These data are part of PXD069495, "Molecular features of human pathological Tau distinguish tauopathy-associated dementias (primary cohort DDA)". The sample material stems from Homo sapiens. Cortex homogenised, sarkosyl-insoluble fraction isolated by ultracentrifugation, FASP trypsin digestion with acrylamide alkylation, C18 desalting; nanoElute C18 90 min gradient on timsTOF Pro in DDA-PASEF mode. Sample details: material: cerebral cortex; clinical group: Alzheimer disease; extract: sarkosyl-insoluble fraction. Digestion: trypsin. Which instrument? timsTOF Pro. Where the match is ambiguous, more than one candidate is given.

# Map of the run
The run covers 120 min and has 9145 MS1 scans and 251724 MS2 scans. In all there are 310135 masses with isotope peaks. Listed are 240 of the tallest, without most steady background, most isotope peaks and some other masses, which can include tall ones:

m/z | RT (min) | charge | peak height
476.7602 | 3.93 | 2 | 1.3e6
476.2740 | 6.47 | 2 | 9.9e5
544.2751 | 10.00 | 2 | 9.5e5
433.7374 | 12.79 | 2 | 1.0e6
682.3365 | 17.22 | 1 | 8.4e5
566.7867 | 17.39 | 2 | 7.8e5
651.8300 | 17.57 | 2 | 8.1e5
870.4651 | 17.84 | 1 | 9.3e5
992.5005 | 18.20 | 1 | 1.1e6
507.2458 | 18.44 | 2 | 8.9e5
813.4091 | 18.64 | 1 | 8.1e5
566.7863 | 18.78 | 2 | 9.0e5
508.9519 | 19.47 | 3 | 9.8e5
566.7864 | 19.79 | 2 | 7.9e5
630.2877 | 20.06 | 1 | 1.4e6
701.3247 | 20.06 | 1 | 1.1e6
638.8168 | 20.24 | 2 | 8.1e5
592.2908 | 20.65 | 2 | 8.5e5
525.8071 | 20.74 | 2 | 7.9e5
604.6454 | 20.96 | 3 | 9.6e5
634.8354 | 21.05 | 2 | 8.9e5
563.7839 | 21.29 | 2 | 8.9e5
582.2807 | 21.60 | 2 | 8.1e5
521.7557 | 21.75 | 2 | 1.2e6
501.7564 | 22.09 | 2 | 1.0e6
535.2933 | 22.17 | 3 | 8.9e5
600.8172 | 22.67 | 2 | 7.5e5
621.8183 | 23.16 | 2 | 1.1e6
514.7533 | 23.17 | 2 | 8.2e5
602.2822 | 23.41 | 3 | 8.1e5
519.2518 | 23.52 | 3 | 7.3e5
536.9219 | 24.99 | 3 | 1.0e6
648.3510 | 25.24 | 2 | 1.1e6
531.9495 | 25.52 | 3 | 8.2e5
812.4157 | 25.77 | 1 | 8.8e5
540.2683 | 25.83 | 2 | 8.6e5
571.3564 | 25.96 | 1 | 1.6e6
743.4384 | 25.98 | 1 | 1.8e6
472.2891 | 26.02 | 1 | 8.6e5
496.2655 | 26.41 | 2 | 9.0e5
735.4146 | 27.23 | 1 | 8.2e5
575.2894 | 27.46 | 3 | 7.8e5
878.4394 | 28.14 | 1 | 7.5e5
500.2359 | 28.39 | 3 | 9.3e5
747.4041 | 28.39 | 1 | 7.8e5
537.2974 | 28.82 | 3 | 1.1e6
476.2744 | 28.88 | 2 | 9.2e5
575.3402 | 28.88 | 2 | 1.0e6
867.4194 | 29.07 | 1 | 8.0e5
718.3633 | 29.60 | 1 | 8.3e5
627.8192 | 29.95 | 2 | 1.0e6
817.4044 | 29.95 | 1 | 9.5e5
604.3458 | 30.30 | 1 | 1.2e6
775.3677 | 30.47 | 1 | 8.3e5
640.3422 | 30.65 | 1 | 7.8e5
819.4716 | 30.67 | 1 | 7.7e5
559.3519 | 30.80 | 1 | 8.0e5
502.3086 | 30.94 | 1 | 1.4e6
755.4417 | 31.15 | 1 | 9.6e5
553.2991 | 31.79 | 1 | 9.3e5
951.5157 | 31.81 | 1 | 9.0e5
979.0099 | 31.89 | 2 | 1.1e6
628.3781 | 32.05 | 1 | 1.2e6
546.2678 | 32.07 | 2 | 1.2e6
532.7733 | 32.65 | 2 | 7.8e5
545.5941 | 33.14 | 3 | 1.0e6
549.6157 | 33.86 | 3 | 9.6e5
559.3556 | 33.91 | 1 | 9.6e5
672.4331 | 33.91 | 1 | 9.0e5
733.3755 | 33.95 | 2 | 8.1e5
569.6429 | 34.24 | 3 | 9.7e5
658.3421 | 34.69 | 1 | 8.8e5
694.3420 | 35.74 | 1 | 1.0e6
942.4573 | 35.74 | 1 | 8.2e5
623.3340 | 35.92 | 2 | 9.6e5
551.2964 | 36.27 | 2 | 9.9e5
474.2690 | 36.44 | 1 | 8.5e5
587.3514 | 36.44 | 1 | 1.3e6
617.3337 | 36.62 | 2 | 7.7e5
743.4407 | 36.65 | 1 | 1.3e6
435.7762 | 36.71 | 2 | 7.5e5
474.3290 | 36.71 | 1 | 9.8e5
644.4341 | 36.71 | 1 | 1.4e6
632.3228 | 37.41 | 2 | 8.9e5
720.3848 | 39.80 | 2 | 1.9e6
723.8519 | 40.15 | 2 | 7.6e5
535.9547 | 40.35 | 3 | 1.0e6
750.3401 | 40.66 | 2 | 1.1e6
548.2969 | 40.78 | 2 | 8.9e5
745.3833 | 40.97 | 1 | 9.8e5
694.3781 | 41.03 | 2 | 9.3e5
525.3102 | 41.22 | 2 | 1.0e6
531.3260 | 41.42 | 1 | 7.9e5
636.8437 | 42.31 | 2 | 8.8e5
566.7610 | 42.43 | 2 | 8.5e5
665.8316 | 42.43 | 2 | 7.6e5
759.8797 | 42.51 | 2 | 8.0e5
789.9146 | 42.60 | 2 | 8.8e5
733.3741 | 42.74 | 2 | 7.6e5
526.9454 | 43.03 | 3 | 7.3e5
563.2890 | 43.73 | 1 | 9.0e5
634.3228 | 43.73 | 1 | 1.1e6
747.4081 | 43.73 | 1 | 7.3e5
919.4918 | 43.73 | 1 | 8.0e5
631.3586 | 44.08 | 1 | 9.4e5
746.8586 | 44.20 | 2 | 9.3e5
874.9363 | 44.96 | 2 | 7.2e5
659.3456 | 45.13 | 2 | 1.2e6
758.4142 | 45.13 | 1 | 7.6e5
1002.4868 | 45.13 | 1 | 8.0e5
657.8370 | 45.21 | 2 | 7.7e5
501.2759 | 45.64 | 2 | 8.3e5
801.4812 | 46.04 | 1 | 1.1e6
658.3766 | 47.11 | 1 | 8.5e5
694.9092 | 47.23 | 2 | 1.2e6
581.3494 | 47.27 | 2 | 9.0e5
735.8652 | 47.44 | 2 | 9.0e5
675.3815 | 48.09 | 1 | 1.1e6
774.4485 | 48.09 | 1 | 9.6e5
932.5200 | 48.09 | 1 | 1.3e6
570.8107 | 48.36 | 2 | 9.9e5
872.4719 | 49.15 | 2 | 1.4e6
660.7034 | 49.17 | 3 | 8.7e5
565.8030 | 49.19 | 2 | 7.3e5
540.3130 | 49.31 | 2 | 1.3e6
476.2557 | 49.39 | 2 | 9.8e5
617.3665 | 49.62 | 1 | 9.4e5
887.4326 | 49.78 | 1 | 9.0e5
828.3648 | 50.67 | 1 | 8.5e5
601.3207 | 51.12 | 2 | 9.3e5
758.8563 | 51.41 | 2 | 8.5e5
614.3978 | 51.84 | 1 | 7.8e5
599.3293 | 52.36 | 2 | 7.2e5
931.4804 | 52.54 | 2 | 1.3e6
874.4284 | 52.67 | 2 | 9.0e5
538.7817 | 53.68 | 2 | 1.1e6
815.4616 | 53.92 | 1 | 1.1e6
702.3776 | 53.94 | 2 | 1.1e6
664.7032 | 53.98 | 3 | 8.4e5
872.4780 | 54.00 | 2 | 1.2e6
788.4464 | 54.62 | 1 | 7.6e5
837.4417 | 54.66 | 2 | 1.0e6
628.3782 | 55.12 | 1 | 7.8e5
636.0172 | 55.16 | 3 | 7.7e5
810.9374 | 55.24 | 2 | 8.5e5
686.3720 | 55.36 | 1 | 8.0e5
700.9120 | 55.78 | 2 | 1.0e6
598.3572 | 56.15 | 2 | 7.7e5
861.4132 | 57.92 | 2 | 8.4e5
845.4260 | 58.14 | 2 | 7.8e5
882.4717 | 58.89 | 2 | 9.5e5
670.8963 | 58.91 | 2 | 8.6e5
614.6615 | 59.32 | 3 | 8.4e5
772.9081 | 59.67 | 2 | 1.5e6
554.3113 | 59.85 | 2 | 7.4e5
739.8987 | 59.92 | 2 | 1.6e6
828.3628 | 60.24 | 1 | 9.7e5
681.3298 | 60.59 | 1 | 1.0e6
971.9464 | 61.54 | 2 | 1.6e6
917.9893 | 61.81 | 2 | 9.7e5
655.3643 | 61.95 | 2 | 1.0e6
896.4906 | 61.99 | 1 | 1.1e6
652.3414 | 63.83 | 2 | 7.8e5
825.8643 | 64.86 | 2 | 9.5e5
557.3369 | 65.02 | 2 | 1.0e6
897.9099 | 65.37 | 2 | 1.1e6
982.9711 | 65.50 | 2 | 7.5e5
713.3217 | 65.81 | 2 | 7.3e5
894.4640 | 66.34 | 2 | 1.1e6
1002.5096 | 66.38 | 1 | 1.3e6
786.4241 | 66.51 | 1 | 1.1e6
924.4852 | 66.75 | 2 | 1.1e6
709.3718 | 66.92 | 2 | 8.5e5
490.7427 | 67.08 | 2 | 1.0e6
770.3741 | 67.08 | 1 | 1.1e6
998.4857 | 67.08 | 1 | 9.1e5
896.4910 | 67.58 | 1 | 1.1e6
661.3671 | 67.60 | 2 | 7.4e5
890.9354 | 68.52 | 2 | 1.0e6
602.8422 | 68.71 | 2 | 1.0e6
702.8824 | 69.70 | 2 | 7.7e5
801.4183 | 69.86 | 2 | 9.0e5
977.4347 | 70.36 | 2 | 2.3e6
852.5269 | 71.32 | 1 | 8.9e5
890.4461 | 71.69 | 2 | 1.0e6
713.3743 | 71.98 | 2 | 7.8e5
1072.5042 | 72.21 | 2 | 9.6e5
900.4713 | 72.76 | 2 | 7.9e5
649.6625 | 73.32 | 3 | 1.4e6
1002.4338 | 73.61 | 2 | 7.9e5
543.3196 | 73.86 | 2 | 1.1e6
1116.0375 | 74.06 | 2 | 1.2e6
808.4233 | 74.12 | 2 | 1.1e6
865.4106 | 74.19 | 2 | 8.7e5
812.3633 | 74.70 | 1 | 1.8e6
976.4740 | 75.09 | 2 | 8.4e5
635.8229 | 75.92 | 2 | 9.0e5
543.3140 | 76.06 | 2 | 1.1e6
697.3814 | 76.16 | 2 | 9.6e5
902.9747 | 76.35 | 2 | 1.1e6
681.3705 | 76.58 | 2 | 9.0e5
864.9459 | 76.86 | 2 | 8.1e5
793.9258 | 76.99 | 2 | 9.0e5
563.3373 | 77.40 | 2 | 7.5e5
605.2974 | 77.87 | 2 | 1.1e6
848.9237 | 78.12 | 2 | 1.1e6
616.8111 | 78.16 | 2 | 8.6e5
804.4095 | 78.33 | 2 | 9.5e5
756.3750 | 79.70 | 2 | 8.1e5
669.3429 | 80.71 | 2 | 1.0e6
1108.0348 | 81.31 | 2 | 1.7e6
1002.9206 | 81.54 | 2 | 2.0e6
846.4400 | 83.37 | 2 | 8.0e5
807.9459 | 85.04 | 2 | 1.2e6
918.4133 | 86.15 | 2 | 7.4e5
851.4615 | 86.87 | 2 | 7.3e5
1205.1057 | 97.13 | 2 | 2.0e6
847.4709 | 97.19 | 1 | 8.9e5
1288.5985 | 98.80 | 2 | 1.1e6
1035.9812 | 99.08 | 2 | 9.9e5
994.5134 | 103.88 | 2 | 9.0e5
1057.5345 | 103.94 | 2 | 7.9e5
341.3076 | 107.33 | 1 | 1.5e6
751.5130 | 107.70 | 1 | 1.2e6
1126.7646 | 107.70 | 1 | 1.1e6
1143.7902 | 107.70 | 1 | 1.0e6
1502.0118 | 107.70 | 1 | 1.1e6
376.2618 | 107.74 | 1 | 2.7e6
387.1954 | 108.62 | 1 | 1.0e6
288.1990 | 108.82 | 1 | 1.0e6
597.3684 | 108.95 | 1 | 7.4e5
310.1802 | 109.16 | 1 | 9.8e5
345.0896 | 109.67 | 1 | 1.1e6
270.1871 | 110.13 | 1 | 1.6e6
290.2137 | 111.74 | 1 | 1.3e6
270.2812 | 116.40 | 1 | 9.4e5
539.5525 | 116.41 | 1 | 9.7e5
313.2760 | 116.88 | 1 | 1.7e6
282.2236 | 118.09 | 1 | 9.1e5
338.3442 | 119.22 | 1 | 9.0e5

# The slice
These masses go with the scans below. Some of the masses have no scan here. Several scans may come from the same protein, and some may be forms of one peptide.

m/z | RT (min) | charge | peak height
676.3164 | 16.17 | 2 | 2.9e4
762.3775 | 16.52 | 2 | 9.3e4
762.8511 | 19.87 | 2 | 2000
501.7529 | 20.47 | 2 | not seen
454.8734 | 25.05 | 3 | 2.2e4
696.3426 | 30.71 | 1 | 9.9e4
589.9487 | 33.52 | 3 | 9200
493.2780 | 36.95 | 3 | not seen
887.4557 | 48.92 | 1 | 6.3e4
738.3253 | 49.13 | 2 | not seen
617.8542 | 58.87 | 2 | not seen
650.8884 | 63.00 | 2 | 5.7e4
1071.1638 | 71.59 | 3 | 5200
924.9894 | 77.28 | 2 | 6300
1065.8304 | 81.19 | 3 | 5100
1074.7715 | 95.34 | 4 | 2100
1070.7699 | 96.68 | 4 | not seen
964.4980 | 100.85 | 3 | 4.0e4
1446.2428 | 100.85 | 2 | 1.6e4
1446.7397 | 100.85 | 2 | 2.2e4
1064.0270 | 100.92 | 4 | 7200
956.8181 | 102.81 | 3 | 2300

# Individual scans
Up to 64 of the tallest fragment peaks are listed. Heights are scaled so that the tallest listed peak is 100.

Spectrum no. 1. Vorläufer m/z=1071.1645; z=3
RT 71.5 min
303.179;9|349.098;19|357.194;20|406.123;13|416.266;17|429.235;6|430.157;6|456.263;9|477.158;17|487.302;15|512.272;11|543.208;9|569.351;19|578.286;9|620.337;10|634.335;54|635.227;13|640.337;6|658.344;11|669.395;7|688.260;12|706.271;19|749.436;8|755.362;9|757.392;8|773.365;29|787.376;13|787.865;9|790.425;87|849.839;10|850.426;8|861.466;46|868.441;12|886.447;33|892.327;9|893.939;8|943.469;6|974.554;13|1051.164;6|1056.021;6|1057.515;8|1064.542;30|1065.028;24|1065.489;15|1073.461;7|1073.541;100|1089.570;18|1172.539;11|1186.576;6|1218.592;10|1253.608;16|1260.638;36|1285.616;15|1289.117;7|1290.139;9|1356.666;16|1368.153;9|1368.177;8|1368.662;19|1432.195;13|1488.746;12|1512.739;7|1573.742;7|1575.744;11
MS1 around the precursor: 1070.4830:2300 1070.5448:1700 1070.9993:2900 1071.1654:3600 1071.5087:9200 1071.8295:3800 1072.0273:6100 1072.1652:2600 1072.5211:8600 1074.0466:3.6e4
Sequence: C[+71.0371]C[+71.0371]GAGTAADTDM[+15.9949]TTQLISSNLELHSLSTGR (prob. 90%)
Ions assigned:
  620.337 y6
  757.392 y7
  1253.608 y23^2
  1289.117 y24^2
  1368.153 y26^2
  1432.195 y28^2
  349.098 b2
  406.123 b3
  477.158 b4
  635.227 b6
  706.271 b7
  892.327 b9
  688.260 b7-H2O
  1065.489 precursor-NH3^3
  1368.662 y26^2 13C

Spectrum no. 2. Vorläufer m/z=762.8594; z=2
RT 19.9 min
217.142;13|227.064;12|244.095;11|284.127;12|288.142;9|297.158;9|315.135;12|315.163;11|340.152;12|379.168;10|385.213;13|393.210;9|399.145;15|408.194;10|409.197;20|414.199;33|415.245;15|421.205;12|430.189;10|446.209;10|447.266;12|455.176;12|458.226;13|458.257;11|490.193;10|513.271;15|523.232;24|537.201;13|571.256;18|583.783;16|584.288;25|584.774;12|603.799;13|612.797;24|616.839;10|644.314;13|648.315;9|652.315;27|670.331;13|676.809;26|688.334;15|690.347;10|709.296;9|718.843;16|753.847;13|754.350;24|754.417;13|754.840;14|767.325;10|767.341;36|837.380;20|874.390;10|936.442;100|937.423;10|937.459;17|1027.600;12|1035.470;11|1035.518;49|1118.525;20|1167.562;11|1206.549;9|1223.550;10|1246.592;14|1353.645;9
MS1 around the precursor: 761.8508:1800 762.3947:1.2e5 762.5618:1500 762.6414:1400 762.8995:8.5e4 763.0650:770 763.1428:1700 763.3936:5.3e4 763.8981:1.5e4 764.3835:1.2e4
Sequence: ATEGMVVADKN[+0.9840]C[+71.0371]SK (prob. 95%)
Ions assigned:
  408.194 y3
  837.380 y7
  936.442 y8
  1035.518 y9
  583.783 y10^2
  676.809 y12^2
  490.193 b5
  688.334 b7
  874.390 b9
  1206.549 y11-NH3
  284.127 b3-H2O
  571.256 b6-H2O
  670.331 b7-H2O
  753.847 precursor-H2O^2
  754.350 precursor-NH3^2

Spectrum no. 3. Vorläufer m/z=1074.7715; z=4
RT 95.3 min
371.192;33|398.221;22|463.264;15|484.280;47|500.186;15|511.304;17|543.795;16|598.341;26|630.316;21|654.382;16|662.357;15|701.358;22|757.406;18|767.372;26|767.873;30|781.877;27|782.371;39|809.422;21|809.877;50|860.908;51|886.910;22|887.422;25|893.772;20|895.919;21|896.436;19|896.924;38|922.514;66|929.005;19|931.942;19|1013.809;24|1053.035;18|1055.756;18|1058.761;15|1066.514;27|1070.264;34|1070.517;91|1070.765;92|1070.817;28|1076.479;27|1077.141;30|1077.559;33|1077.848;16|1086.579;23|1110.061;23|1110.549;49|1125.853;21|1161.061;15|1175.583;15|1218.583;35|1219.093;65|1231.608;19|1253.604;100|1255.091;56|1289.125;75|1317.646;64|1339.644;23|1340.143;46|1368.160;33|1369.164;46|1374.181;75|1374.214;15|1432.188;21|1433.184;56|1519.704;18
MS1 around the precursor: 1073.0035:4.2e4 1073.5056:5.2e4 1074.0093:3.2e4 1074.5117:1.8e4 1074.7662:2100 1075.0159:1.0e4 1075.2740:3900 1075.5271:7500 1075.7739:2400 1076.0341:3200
Against scan 1, the neutral mass is about 1084.59 Da heavier. Shared peaks include that scan's y7, y23^2, y24^2, y26^2 and y28^2.
Sequence: IHFISPNIYC[+71.0371]C[+71.0371]GAGTAADTDM[+15.9949]TTQLISSNLELHSLSTGR (prob. 90%)
Ions assigned:
  757.406 y7
  1110.061 y20^2
  1253.604 y23^2
  1289.125 y24^2
  1339.644 y25^2
  1368.160 y26^2
  1432.188 y28^2
  398.221 b3
  511.304 b4
  598.341 b5
  809.422 b7
  922.514 b8
  630.316 b10^2
  809.877 b14^2
  895.919 b16^2
  886.910 b16-H2O^2
  1058.761 precursor-CH4SO^4
  1070.264 precursor-H2O^4
  1070.517 precursor-NH3^4
  1070.765 precursor-NH3^4 13C
  1340.143 y25^2 13C

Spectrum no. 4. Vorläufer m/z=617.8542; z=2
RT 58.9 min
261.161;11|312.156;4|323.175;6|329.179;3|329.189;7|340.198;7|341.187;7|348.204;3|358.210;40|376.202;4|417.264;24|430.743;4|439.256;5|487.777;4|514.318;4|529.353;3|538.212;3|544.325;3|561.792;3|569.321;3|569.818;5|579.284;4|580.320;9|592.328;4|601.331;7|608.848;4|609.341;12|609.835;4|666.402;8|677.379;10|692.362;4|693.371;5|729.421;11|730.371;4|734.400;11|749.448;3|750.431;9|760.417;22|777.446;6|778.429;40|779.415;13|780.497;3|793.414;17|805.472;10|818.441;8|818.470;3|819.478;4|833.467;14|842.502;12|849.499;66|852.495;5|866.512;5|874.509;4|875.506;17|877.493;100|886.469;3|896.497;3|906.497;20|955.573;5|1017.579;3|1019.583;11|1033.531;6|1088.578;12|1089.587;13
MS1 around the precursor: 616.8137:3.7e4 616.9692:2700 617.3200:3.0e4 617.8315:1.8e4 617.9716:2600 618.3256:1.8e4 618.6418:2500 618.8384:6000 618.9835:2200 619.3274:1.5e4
Sequence: FLRPYTVPNK (prob. 99%)
Ions assigned:
  358.210 y3
  818.441 y7
  544.325 y9^2
  261.161 b2
  417.264 b3
  514.318 b4
  677.379 b5
  778.429 b6
  877.493 b7
  439.256 b7^2
  487.777 b8^2
  1088.578 b9
  340.198 y3-H2O
  341.187 y3-NH3
  760.417 b6-H2O
  430.743 b7-NH3^2
  750.431 a6
  849.499 a7
  608.848 precursor-H2O^2
  609.341 precursor-NH3^2
  1089.587 b9 13C

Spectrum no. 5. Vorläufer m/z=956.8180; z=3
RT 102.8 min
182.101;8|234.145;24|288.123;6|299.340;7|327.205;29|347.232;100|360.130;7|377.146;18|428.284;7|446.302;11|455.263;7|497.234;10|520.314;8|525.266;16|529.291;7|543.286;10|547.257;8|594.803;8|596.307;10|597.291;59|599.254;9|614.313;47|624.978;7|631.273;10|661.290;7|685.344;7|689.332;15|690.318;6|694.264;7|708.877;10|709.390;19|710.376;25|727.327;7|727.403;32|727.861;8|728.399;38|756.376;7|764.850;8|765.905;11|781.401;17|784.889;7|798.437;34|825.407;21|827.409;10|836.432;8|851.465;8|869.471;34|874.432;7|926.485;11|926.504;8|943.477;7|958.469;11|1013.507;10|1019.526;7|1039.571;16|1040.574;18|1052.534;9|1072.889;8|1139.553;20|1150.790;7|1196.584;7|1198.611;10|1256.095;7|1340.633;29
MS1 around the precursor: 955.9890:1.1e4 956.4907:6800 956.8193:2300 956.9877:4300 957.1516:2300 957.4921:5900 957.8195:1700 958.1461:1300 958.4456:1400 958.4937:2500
Sequence: NLVSEAIAAGIFNDLGSGSNIDLC[+47.9847]VISK (prob. 90%)
Ions assigned:
  234.145 y2
  347.232 y3
  446.302 y4
  597.291 y5
  710.376 y6
  825.407 y7
  1052.534 y9
  1139.553 y10
  1196.584 y11
  1340.633 y13
  784.889 y15^2
  327.205 b3
  543.286 b5
  614.313 b6
  727.403 b7
  798.437 b8
  869.471 b9
  926.485 b10
  1039.571 b11
  428.284 y4-H2O
  525.266 b5-H2O
  596.307 b6-H2O
  709.390 b7-H2O
  781.401 b8-NH3
  851.465 b9-H2O
  377.146 FND internal
  1040.574 b11 13C

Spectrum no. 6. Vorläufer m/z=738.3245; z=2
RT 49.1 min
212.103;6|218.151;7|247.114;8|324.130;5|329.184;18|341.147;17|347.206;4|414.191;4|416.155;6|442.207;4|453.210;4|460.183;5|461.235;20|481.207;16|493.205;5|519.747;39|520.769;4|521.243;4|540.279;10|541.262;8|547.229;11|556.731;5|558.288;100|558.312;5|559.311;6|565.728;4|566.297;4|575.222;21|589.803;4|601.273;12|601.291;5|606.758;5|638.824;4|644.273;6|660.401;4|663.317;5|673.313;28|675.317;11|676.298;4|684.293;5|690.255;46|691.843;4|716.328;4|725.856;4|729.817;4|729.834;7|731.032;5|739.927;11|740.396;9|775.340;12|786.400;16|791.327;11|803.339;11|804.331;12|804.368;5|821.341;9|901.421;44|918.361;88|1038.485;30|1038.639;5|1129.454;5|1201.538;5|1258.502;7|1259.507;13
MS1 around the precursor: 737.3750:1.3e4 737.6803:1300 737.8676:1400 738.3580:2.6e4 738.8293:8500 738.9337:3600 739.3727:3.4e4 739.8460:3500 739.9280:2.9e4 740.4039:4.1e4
Sequence: no confident match

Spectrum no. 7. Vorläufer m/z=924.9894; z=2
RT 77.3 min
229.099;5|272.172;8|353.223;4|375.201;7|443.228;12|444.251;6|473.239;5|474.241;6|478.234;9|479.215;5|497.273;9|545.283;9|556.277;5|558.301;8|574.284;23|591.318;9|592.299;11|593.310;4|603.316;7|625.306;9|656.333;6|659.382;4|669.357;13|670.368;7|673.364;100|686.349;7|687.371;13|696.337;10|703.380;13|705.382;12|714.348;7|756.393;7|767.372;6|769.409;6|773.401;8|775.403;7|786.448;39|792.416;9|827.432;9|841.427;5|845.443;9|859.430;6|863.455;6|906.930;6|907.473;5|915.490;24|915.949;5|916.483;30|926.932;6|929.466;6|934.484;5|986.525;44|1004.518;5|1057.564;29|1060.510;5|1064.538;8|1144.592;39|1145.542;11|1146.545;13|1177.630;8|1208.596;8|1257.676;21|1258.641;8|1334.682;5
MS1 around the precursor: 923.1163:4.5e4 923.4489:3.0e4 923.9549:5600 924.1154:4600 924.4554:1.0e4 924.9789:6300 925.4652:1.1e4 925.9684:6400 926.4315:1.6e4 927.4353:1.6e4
Sequence: LEFTTLSAAELPGSSAVR (prob. 90%)
Ions assigned:
  673.364 y7
  786.448 y8
  915.490 y9
  986.525 y10
  1057.564 y11
  1144.592 y12
  1257.676 y13
  592.299 b5
  705.382 b6
  792.416 b7
  863.455 b8
  934.484 b9
  558.301 y6-H2O
  656.333 y7-NH3
  473.239 b4-H2O
  574.284 b5-H2O
  687.371 b6-H2O
  845.443 b8-H2O
  916.483 precursor-NH3^2
  479.215 EFTT internal

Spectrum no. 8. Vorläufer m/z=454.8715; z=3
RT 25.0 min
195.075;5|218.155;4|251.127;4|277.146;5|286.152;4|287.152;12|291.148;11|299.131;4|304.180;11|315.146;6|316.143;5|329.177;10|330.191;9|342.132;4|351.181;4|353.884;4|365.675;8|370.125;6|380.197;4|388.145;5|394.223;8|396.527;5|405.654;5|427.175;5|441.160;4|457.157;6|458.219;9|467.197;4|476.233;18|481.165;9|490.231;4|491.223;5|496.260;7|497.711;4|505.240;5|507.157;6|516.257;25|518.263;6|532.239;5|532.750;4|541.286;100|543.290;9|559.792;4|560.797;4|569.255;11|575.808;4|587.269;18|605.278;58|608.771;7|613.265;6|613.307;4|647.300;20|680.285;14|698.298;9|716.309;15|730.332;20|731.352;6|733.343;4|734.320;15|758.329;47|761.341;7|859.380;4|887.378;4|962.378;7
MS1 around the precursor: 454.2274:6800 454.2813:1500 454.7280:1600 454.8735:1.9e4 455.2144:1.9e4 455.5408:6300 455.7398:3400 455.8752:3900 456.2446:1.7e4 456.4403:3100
Sequence: FRPDME[-18.0106]EEEAK (prob. 85%); anything else (prob. 15%)
Ions assigned:
  476.233 y4
  605.278 y5
  716.309 y6
  962.378 y8
  304.180 b2
  516.257 b4
  647.300 b5
  758.329 b6
  887.378 b7
  587.269 y5-H2O
  698.298 y6-H2O
  287.152 b2-NH3
  315.146 b5-H2O^2
  730.332 a6
  859.380 a7
  370.125 E[-18.0106]EE internal

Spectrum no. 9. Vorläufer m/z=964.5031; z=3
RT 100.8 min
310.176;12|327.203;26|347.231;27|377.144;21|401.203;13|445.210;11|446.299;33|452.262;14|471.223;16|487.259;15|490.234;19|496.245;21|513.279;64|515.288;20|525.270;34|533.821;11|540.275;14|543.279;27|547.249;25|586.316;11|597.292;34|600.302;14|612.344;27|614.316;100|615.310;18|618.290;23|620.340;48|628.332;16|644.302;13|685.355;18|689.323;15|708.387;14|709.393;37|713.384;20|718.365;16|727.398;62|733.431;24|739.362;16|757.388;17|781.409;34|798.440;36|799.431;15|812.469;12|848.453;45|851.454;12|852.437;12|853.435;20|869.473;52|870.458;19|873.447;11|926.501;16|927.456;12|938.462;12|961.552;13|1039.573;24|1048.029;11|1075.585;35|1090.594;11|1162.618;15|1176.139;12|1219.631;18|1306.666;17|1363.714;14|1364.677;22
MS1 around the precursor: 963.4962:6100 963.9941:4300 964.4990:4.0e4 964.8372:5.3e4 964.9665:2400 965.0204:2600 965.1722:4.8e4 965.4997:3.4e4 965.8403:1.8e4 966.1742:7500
Relative to scan 5, the neutral mass is about 23.06 Da heavier. Shared peaks include scan 5's b6, b7, b8, b9, b10, b11, y3 and y4. Shifted by that mass: scan 5's y5 to 620.340, y6 to 733.431, y7 to 848.453, y9 to 1075.585, y10 to 1162.618.
Sequence: NLVSEAIAAGIFNDLGSGSNIDLC[+71.0371]VISK (prob. 99%)
Ions assigned:
  347.231 y3
  446.299 y4
  620.340 y5
  733.431 y6
  848.453 y7
  961.552 y8
  1075.585 y9
  1162.618 y10
  1219.631 y11
  1306.666 y12
  1363.714 y13
  853.435 y16^2
  327.203 b3
  543.279 b5
  614.316 b6
  727.398 b7
  798.440 b8
  869.473 b9
  926.501 b10
  1039.573 b11
  310.176 b3-NH3
  525.270 b5-H2O
  597.292 b6-NH3
  709.393 b7-H2O
  781.409 b8-NH3
  851.454 b9-H2O
  852.437 b9-NH3
  515.288 a5
  377.144 FND internal
  401.203 SEAI internal
  490.234 IFND internal

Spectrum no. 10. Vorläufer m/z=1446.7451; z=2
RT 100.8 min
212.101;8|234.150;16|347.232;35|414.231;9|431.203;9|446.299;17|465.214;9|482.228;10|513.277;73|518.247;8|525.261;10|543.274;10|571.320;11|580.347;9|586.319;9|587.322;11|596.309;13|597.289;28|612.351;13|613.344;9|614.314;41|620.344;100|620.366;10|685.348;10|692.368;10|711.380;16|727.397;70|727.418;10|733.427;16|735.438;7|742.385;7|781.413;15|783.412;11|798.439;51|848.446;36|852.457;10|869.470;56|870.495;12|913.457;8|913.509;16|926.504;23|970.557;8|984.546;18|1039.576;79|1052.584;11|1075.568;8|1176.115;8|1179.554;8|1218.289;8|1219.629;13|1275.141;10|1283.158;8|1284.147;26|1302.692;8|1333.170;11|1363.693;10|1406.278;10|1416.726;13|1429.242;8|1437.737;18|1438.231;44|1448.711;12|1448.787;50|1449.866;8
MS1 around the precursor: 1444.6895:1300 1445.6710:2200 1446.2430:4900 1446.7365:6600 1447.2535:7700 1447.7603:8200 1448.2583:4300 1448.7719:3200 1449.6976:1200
Compared with scan 9, this peptide measures about 0.99 Da heavier. Shared peaks include scan 9's y3, y4, y5, y6, y7, y9, y11 and y13.
Sequence: NLVSEAIAAGIFN[+0.9840]DLGSGSNIDLC[+71.0371]VISK (prob. 60%); NLVSEAIAAGIFNDLGSGSNIDLC[+71.0371]VISK as its M+1 isotope (prob. 35%)
Ions assigned, assuming the first:
  347.232 y3
  446.299 y4
  620.344 y5
  733.427 y6
  848.446 y7
  1075.568 y9
  1219.629 y11
  1363.693 y13
  1333.170 y26^2
  414.231 b4
  543.274 b5
  614.314 b6
  727.397 b7
  798.439 b8
  869.470 b9
  926.504 b10
  1039.576 b11
  1416.726 b14
  1275.141 y25-NH3^2
  525.261 b5-H2O
  596.309 b6-H2O
  597.289 b6-NH3
  781.413 b8-NH3
  852.457 b9-NH3
  586.319 a6
  1437.737 precursor-H2O^2
  1438.231 precursor-NH3^2

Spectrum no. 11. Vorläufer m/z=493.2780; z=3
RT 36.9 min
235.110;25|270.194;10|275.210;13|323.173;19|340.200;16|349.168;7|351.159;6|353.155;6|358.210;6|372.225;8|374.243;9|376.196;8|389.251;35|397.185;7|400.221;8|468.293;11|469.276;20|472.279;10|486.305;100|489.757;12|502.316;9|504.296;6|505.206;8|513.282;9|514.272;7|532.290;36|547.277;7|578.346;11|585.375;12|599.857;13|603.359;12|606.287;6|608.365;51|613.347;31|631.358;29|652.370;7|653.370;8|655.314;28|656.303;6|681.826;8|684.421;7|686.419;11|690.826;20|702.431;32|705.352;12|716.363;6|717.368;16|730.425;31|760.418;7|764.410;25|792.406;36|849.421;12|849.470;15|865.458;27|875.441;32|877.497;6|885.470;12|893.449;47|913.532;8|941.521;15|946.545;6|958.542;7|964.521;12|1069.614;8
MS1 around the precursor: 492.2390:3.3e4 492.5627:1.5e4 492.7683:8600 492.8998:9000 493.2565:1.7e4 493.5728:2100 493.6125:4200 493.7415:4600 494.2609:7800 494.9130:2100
Sequence: DFLRPYTVPNKK (prob. 99%)
Ions assigned:
  275.210 y2
  389.251 y3
  486.305 y4
  585.375 y5
  686.419 y6
  946.545 y8
  608.365 y10^2
  532.290 b4
  792.406 b6
  893.449 b7
  372.225 y3-NH3
  468.293 y4-H2O
  469.276 y4-NH3
  599.857 y10-NH3^2
  514.272 b4-H2O
  875.441 b7-H2O
  235.110 a2
  504.296 a4
  764.410 a6
  865.458 a7
  270.194 LR internal
  340.200 PNK internal

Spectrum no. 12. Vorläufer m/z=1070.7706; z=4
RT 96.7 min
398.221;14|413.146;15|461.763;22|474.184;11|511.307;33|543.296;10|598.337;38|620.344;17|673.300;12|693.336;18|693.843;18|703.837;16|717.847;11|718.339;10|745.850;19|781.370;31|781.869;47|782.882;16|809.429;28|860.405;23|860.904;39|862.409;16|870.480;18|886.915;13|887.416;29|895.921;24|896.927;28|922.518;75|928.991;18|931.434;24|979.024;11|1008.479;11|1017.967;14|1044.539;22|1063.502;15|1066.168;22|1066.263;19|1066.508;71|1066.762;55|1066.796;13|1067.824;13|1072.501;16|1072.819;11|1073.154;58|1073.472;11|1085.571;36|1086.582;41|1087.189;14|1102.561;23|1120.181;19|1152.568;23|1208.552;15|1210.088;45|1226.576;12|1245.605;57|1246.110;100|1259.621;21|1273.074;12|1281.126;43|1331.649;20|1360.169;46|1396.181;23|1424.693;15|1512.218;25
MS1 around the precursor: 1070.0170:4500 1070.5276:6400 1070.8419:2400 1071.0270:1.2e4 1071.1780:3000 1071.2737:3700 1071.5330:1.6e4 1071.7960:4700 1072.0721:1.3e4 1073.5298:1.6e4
Against scan 3, the neutral mass is about 16.00 Da lighter. The peaks in common include scan 3's b3, b4, b5, b7, b8 and b16^2. Shifted by that mass, divided by the ion's charge: that scan's y23^2 to 1245.605, y24^2 to 1281.126, y25^2 to 1331.649, y26^2 to 1360.169.
Sequence: IHFISPNIYC[+71.0371]C[+71.0371]GAGTAADTDMTTQLISSNLELHSLSTGR (prob. 90%)
Ions assigned:
  620.344 y6
  870.480 y8
  979.024 y18^2
  1044.539 y19^2
  1152.568 y21^2
  1210.088 y22^2
  1245.605 y23^2
  1281.126 y24^2
  1331.649 y25^2
  1360.169 y26^2
  1120.181 y31^3
  398.221 b3
  511.307 b4
  598.337 b5
  809.429 b7
  922.518 b8
  461.763 b8^2
  1085.571 b9
  543.296 b9^2
  1259.621 b10
  745.850 b12^2
  781.370 b13^2
  860.405 b15^2
  895.921 b16^2
  931.434 b17^2
  886.915 b16-H2O^2
  887.416 b16-NH3^2
  1066.263 precursor-H2O^4
  1066.508 precursor-NH3^4
  781.869 b13^2 13C
  860.904 b15^2 13C
  1066.762 precursor-NH3^4 13C
  1086.582 b9 13C
  1246.110 y23^2 13C

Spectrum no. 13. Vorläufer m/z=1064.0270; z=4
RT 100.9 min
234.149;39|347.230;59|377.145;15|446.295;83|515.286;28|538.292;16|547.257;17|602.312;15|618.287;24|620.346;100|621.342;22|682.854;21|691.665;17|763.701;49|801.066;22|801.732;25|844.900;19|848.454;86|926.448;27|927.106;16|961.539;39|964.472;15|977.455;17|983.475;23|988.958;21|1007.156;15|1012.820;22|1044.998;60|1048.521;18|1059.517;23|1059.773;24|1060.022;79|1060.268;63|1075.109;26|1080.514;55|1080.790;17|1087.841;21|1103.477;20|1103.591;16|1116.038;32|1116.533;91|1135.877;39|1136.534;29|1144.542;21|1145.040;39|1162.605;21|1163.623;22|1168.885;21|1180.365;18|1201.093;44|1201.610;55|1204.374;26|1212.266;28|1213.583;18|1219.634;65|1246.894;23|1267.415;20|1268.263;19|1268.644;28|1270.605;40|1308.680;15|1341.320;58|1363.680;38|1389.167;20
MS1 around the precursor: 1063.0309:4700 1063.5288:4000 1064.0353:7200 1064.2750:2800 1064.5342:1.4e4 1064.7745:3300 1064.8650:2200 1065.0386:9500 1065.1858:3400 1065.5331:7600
Relative to scan 9, the neutral mass is about 1361.59 Da heavier. The peaks in common include scan 9's y3, y4, y5, y7, y8, y10 and y11.
Sequence: FRPDMEEEEAKNLVSEAIAAGIFNDLGSGSNIDLC[+71.0371]VISK (prob. 90%)
Ions assigned:
  234.149 y2
  347.230 y3
  446.295 y4
  620.346 y5
  848.454 y7
  961.539 y8
  538.292 y9^2
  1162.605 y10
  1219.634 y11
  1363.680 y13
  844.900 b14^2
  1044.998 b18^2
  1080.514 b19^2
  1116.038 b20^2
  1144.542 b21^2
  1201.093 b22^2
  801.066 b22^3
  1389.167 b25^2
  926.448 b25^3
  1135.877 b32^3
  1201.610 y11-H2O
  1059.517 precursor-H2O^4
  1059.773 precursor-NH3^4
  377.145 FND internal
  1060.022 precursor-NH3^4 13C
  1060.268 precursor-NH3^4 13C2
  1145.040 b21^2 13C

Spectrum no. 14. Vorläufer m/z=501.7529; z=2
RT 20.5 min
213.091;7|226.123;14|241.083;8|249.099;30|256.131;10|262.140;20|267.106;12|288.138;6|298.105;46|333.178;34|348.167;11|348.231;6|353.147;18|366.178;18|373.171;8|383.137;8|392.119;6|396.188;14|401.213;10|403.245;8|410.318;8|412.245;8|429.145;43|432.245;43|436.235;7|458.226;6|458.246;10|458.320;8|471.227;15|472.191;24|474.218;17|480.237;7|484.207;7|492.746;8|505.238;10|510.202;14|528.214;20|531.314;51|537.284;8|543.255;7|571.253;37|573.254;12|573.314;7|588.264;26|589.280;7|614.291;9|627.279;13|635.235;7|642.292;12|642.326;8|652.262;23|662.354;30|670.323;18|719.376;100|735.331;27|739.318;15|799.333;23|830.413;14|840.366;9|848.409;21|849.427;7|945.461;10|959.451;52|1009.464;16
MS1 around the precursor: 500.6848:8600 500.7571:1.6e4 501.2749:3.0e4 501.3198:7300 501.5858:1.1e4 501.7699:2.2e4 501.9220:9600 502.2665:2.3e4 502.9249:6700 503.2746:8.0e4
Sequence: AT[-18.0106]EGMVVADK (prob. 80%); ATE[-18.0106]GMVVADK (prob. 5%)
Ions assigned, assuming the first:
  262.140 y2
  333.178 y3
  432.245 y4
  531.314 y5
  662.354 y6
  719.376 y7
  848.409 y8
  472.191 b5
  571.253 b6
  670.323 b7
  830.413 y8-H2O
  256.131 a3
  642.326 a7
  492.746 precursor-H2O^2
  288.138 GMV internal

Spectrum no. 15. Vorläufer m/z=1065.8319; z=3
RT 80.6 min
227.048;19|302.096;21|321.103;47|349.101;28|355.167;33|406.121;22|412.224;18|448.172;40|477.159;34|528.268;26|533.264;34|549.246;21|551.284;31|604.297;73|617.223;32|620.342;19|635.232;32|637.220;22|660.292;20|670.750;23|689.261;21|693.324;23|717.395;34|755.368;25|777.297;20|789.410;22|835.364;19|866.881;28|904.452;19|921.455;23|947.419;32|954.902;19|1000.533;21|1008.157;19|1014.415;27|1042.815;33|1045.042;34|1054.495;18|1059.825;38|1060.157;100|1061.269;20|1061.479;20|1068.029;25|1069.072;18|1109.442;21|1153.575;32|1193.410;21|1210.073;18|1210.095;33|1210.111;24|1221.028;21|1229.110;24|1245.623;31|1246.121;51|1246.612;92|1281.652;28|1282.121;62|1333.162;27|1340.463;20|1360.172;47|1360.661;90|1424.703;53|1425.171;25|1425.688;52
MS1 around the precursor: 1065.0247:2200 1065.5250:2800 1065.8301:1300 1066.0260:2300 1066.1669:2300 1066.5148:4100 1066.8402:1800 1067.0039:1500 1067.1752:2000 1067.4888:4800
Against scan 1, this peptide measures about 16.00 Da lighter. The peaks in common include that scan's b2, b3, b4, b6 and y6. Moved by the same mass, divided by the ion's charge: that scan's y23^2 to 1245.623, y26^2 to 1360.172.
Sequence: C[+71.0371]C[+71.0371]GAGTAADTDMTTQLISSNLELHSLSTGR (prob. 60%); anything else (prob. 40%)
Ions assigned:
  620.342 y6
  1210.095 y22^2
  1245.623 y23^2
  1360.172 y26^2
  349.101 b2
  406.121 b3
  477.159 b4
  635.232 b6
  777.297 b8
  617.223 b6-H2O
  321.103 a2
  1059.825 precursor-H2O^3
  1060.157 precursor-NH3^3
  1246.121 y23^2 13C
  1246.612 y23^2 13C2

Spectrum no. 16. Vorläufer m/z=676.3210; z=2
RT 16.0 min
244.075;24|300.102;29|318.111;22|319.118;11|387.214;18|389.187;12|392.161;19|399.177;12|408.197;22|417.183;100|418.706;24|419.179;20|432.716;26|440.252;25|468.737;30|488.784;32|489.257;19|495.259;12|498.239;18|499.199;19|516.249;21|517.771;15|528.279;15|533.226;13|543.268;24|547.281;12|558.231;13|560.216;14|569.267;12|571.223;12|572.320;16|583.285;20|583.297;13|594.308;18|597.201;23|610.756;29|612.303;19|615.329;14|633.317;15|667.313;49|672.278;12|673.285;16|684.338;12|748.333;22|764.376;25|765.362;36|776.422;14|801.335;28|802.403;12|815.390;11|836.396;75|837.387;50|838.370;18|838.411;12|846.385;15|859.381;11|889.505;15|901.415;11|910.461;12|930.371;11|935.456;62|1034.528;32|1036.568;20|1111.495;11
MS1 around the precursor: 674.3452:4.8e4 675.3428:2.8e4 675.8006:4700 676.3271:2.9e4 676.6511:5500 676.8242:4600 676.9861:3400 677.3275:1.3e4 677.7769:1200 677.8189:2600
Sequence: EGMVVADKNC[+71.0371]SK (prob. 99%)
Ions assigned:
  408.197 y3
  765.362 y6
  836.396 y7
  418.706 y7^2
  935.456 y8
  1034.528 y9
  517.771 y9^2
  583.285 y10^2
  318.111 b3
  417.183 b4
  516.249 b5
  748.333 y6-NH3
  300.102 b3-H2O
  399.177 b4-H2O
  498.239 b5-H2O
  569.267 b6-H2O
  389.187 a4
  667.313 precursor-H2O^2

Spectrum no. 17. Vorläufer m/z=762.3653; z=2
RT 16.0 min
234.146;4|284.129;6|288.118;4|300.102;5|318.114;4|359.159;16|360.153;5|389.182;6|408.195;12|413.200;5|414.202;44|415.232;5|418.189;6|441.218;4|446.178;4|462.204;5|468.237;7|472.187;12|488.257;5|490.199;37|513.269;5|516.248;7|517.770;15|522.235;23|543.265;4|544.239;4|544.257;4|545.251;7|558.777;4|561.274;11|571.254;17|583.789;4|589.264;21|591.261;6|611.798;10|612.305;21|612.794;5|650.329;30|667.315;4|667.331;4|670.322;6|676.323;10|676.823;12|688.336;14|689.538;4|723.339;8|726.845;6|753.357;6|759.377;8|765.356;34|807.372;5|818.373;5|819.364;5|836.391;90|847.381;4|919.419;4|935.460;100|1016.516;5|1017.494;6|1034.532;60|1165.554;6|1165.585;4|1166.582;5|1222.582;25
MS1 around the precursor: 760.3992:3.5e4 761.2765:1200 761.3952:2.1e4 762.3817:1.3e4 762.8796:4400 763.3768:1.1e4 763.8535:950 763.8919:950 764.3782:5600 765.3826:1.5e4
Against scan 2, this peptide measures about 0.99 Da lighter. Shared peaks include that scan's b5, b7 and y3. Shifted by that mass, divided by the ion's charge: that scan's y7 to 836.391, y8 to 935.460, y9 to 1034.532, y12^2 to 676.323.
Sequence: ATEGMVVADKNC[+71.0371]SK (prob. 99%)
Ions assigned:
  234.146 y2
  408.195 y3
  522.235 y4
  650.329 y5
  765.356 y6
  836.391 y7
  935.460 y8
  468.237 y8^2
  1034.532 y9
  517.770 y9^2
  1165.585 y10
  1222.582 y11
  611.798 y11^2
  676.323 y12^2
  726.845 y13^2
  359.159 b4
  490.199 b5
  589.264 b6
  688.336 b7
  759.377 b8
  558.777 b11^2
  818.373 y7-H2O
  819.364 y7-NH3
  1016.516 y9-H2O
  1017.494 y9-NH3
  667.315 y12-H2O^2
  284.129 b3-H2O
  472.187 b5-H2O
  571.254 b6-H2O
  670.322 b7-H2O
  462.204 a5
  561.274 a6
  753.357 precursor-H2O^2
  288.118 TEG internal
  300.102 EGM-H2O internal
  318.114 EGM internal
  676.823 y12^2 13C
  1166.582 y10 13C

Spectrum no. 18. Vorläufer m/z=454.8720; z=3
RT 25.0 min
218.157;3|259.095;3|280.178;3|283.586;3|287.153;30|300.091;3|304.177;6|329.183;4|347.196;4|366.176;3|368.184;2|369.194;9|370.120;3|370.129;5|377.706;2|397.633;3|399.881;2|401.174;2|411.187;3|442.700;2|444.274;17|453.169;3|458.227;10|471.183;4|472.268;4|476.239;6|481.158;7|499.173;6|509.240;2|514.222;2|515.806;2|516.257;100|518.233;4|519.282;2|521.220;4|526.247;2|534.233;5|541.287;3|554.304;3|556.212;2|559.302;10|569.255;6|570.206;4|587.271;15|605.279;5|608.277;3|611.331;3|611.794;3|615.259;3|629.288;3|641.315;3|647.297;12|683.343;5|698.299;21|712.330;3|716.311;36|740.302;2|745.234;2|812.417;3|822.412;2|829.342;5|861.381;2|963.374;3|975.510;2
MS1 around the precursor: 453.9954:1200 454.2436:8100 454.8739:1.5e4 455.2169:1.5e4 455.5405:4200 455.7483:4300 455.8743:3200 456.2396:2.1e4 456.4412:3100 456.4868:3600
Sequence: unassigned

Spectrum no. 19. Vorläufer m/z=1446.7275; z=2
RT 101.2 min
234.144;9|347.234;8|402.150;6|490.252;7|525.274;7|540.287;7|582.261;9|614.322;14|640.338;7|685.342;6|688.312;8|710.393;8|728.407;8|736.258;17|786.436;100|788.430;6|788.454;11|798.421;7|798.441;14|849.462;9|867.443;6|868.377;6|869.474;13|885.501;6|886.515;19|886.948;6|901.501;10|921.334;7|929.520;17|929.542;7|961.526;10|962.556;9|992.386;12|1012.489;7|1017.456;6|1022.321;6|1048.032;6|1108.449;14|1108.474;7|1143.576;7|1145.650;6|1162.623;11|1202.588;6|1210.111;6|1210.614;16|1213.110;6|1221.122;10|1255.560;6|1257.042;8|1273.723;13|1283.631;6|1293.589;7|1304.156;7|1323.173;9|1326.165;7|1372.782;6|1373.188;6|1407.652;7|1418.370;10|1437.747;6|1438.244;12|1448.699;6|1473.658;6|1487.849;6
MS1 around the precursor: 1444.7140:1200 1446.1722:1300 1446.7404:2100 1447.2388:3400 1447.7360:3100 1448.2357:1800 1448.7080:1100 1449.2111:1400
Sequence: NLVSEAIAAGIFN[+0.9840]DLGSGSNIDLC[+71.0371]VISK (prob. 40%); NLVSEAIAAGIFNDLGSGSNIDLC[+71.0371]VISK as its M+1 isotope (prob. 10%); NLVSEAIAAGIFNDLGSGSN[+0.9840]IDLC[+71.0371]VISK (prob. 5%); anything else (prob. 45%)
Ions assigned, assuming the first:
  234.144 y2
  347.234 y3
  961.526 y8
  1162.623 y10
  1012.489 y19^2
  1048.032 y20^2
  1283.631 y25^2
  614.322 b6
  798.441 b8
  869.474 b9
  1202.588 y11-NH3
  525.274 b5-H2O
  1437.747 precursor-H2O^2
  1438.244 precursor-NH3^2

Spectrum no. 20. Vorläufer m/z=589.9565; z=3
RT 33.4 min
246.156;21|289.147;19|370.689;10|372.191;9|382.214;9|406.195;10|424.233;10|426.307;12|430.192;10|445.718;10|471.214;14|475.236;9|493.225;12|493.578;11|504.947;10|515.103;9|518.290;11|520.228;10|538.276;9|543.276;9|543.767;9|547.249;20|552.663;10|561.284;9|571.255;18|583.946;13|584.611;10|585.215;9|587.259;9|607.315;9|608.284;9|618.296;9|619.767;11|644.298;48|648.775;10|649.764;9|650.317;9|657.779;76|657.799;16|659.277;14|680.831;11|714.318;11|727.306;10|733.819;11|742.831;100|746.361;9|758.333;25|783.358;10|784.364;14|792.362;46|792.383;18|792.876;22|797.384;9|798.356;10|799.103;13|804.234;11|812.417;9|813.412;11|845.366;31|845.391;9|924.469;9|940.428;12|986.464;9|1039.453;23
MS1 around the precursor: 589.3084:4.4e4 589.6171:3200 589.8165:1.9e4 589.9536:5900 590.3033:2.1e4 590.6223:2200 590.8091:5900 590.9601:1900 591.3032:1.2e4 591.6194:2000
Sequence: ALVGIC[+71.0371]TGHSNPGEDAR (prob. 99%)
Ions assigned:
  246.156 y2
  547.249 y5
  644.298 y6
  758.333 y7
  845.366 y8
  1039.453 y10
  520.228 y10^2
  657.779 y12^2
  714.318 y13^2
  742.831 y14^2
  792.362 y15^2
  648.775 y12-H2O^2
  733.819 y14-H2O^2
  783.358 y15-H2O^2
  583.946 precursor-H2O^3

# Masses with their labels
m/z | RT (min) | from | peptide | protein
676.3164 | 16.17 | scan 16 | EGMVVADKNC[+71.0371]SK | PSMB7
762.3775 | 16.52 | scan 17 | ATEGMVVADKNC[+71.0371]SK | PSMB7
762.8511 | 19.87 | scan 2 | ATEGMVVADKN[+0.9840]C[+71.0371]SK | PSMB7
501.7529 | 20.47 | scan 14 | AT[-18.0106]EGMVVADK (site uncertain) | PSMB7
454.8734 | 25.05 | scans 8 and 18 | FRPDME[-18.0106]EEEAK | PSMB7
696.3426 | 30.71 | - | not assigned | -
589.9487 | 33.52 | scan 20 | ALVGIC[+71.0371]TGHSNPGEDAR | RFTN1
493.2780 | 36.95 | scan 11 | DFLRPYTVPNKK | PSMB7
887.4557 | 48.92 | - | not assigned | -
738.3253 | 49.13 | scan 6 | not assigned | -
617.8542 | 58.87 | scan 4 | FLRPYTVPNK | PSMB7
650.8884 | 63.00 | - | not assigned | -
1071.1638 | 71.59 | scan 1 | C[+71.0371]C[+71.0371]GAGTAADTDM[+15.9949]TTQLISSNLELHSLSTGR | PSMB7
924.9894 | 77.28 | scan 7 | LEFTTLSAAELPGSSAVR | RFTN1
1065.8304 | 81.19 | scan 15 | C[+71.0371]C[+71.0371]GAGTAADTDMTTQLISSNLELHSLSTGR (uncertain) | PSMB7, if the peptide is right
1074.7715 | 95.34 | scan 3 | IHFISPNIYC[+71.0371]C[+71.0371]GAGTAADTDM[+15.9949]TTQLISSNLELHSLSTGR | PSMB7
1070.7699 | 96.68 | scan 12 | IHFISPNIYC[+71.0371]C[+71.0371]GAGTAADTDMTTQLISSNLELHSLSTGR | PSMB7
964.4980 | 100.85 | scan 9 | NLVSEAIAAGIFNDLGSGSNIDLC[+71.0371]VISK | PSMB7
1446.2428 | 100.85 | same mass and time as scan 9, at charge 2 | NLVSEAIAAGIFNDLGSGSNIDLC[+71.0371]VISK | PSMB7
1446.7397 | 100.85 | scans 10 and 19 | NLVSEAIAAGIFN[+0.9840]DLGSGSNIDLC[+71.0371]VISK (uncertain) | PSMB7
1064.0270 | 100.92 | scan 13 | FRPDMEEEEAKNLVSEAIAAGIFNDLGSGSNIDLC[+71.0371]VISK | PSMB7
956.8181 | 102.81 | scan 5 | NLVSEAIAAGIFNDLGSGSNIDLC[+47.9847]VISK | PSMB7

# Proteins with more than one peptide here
- Scans 1, 2, 3, 4, 5, 8, 9, 10, 11, 12, 13, 14, 16 and 17: 10 peptides of Proteasome subunit beta type-7 (PSMB7, Q99436). These scans cover residues 63-115, 185-223 and 227-238 of its 277 residues. Scans 15 and 19 may belong here too.
- Scans 7 and 20: 2 peptides of Raftlin (RFTN1, Q14699). These scans cover residues 41-58 and 546-562 of its 578 residues.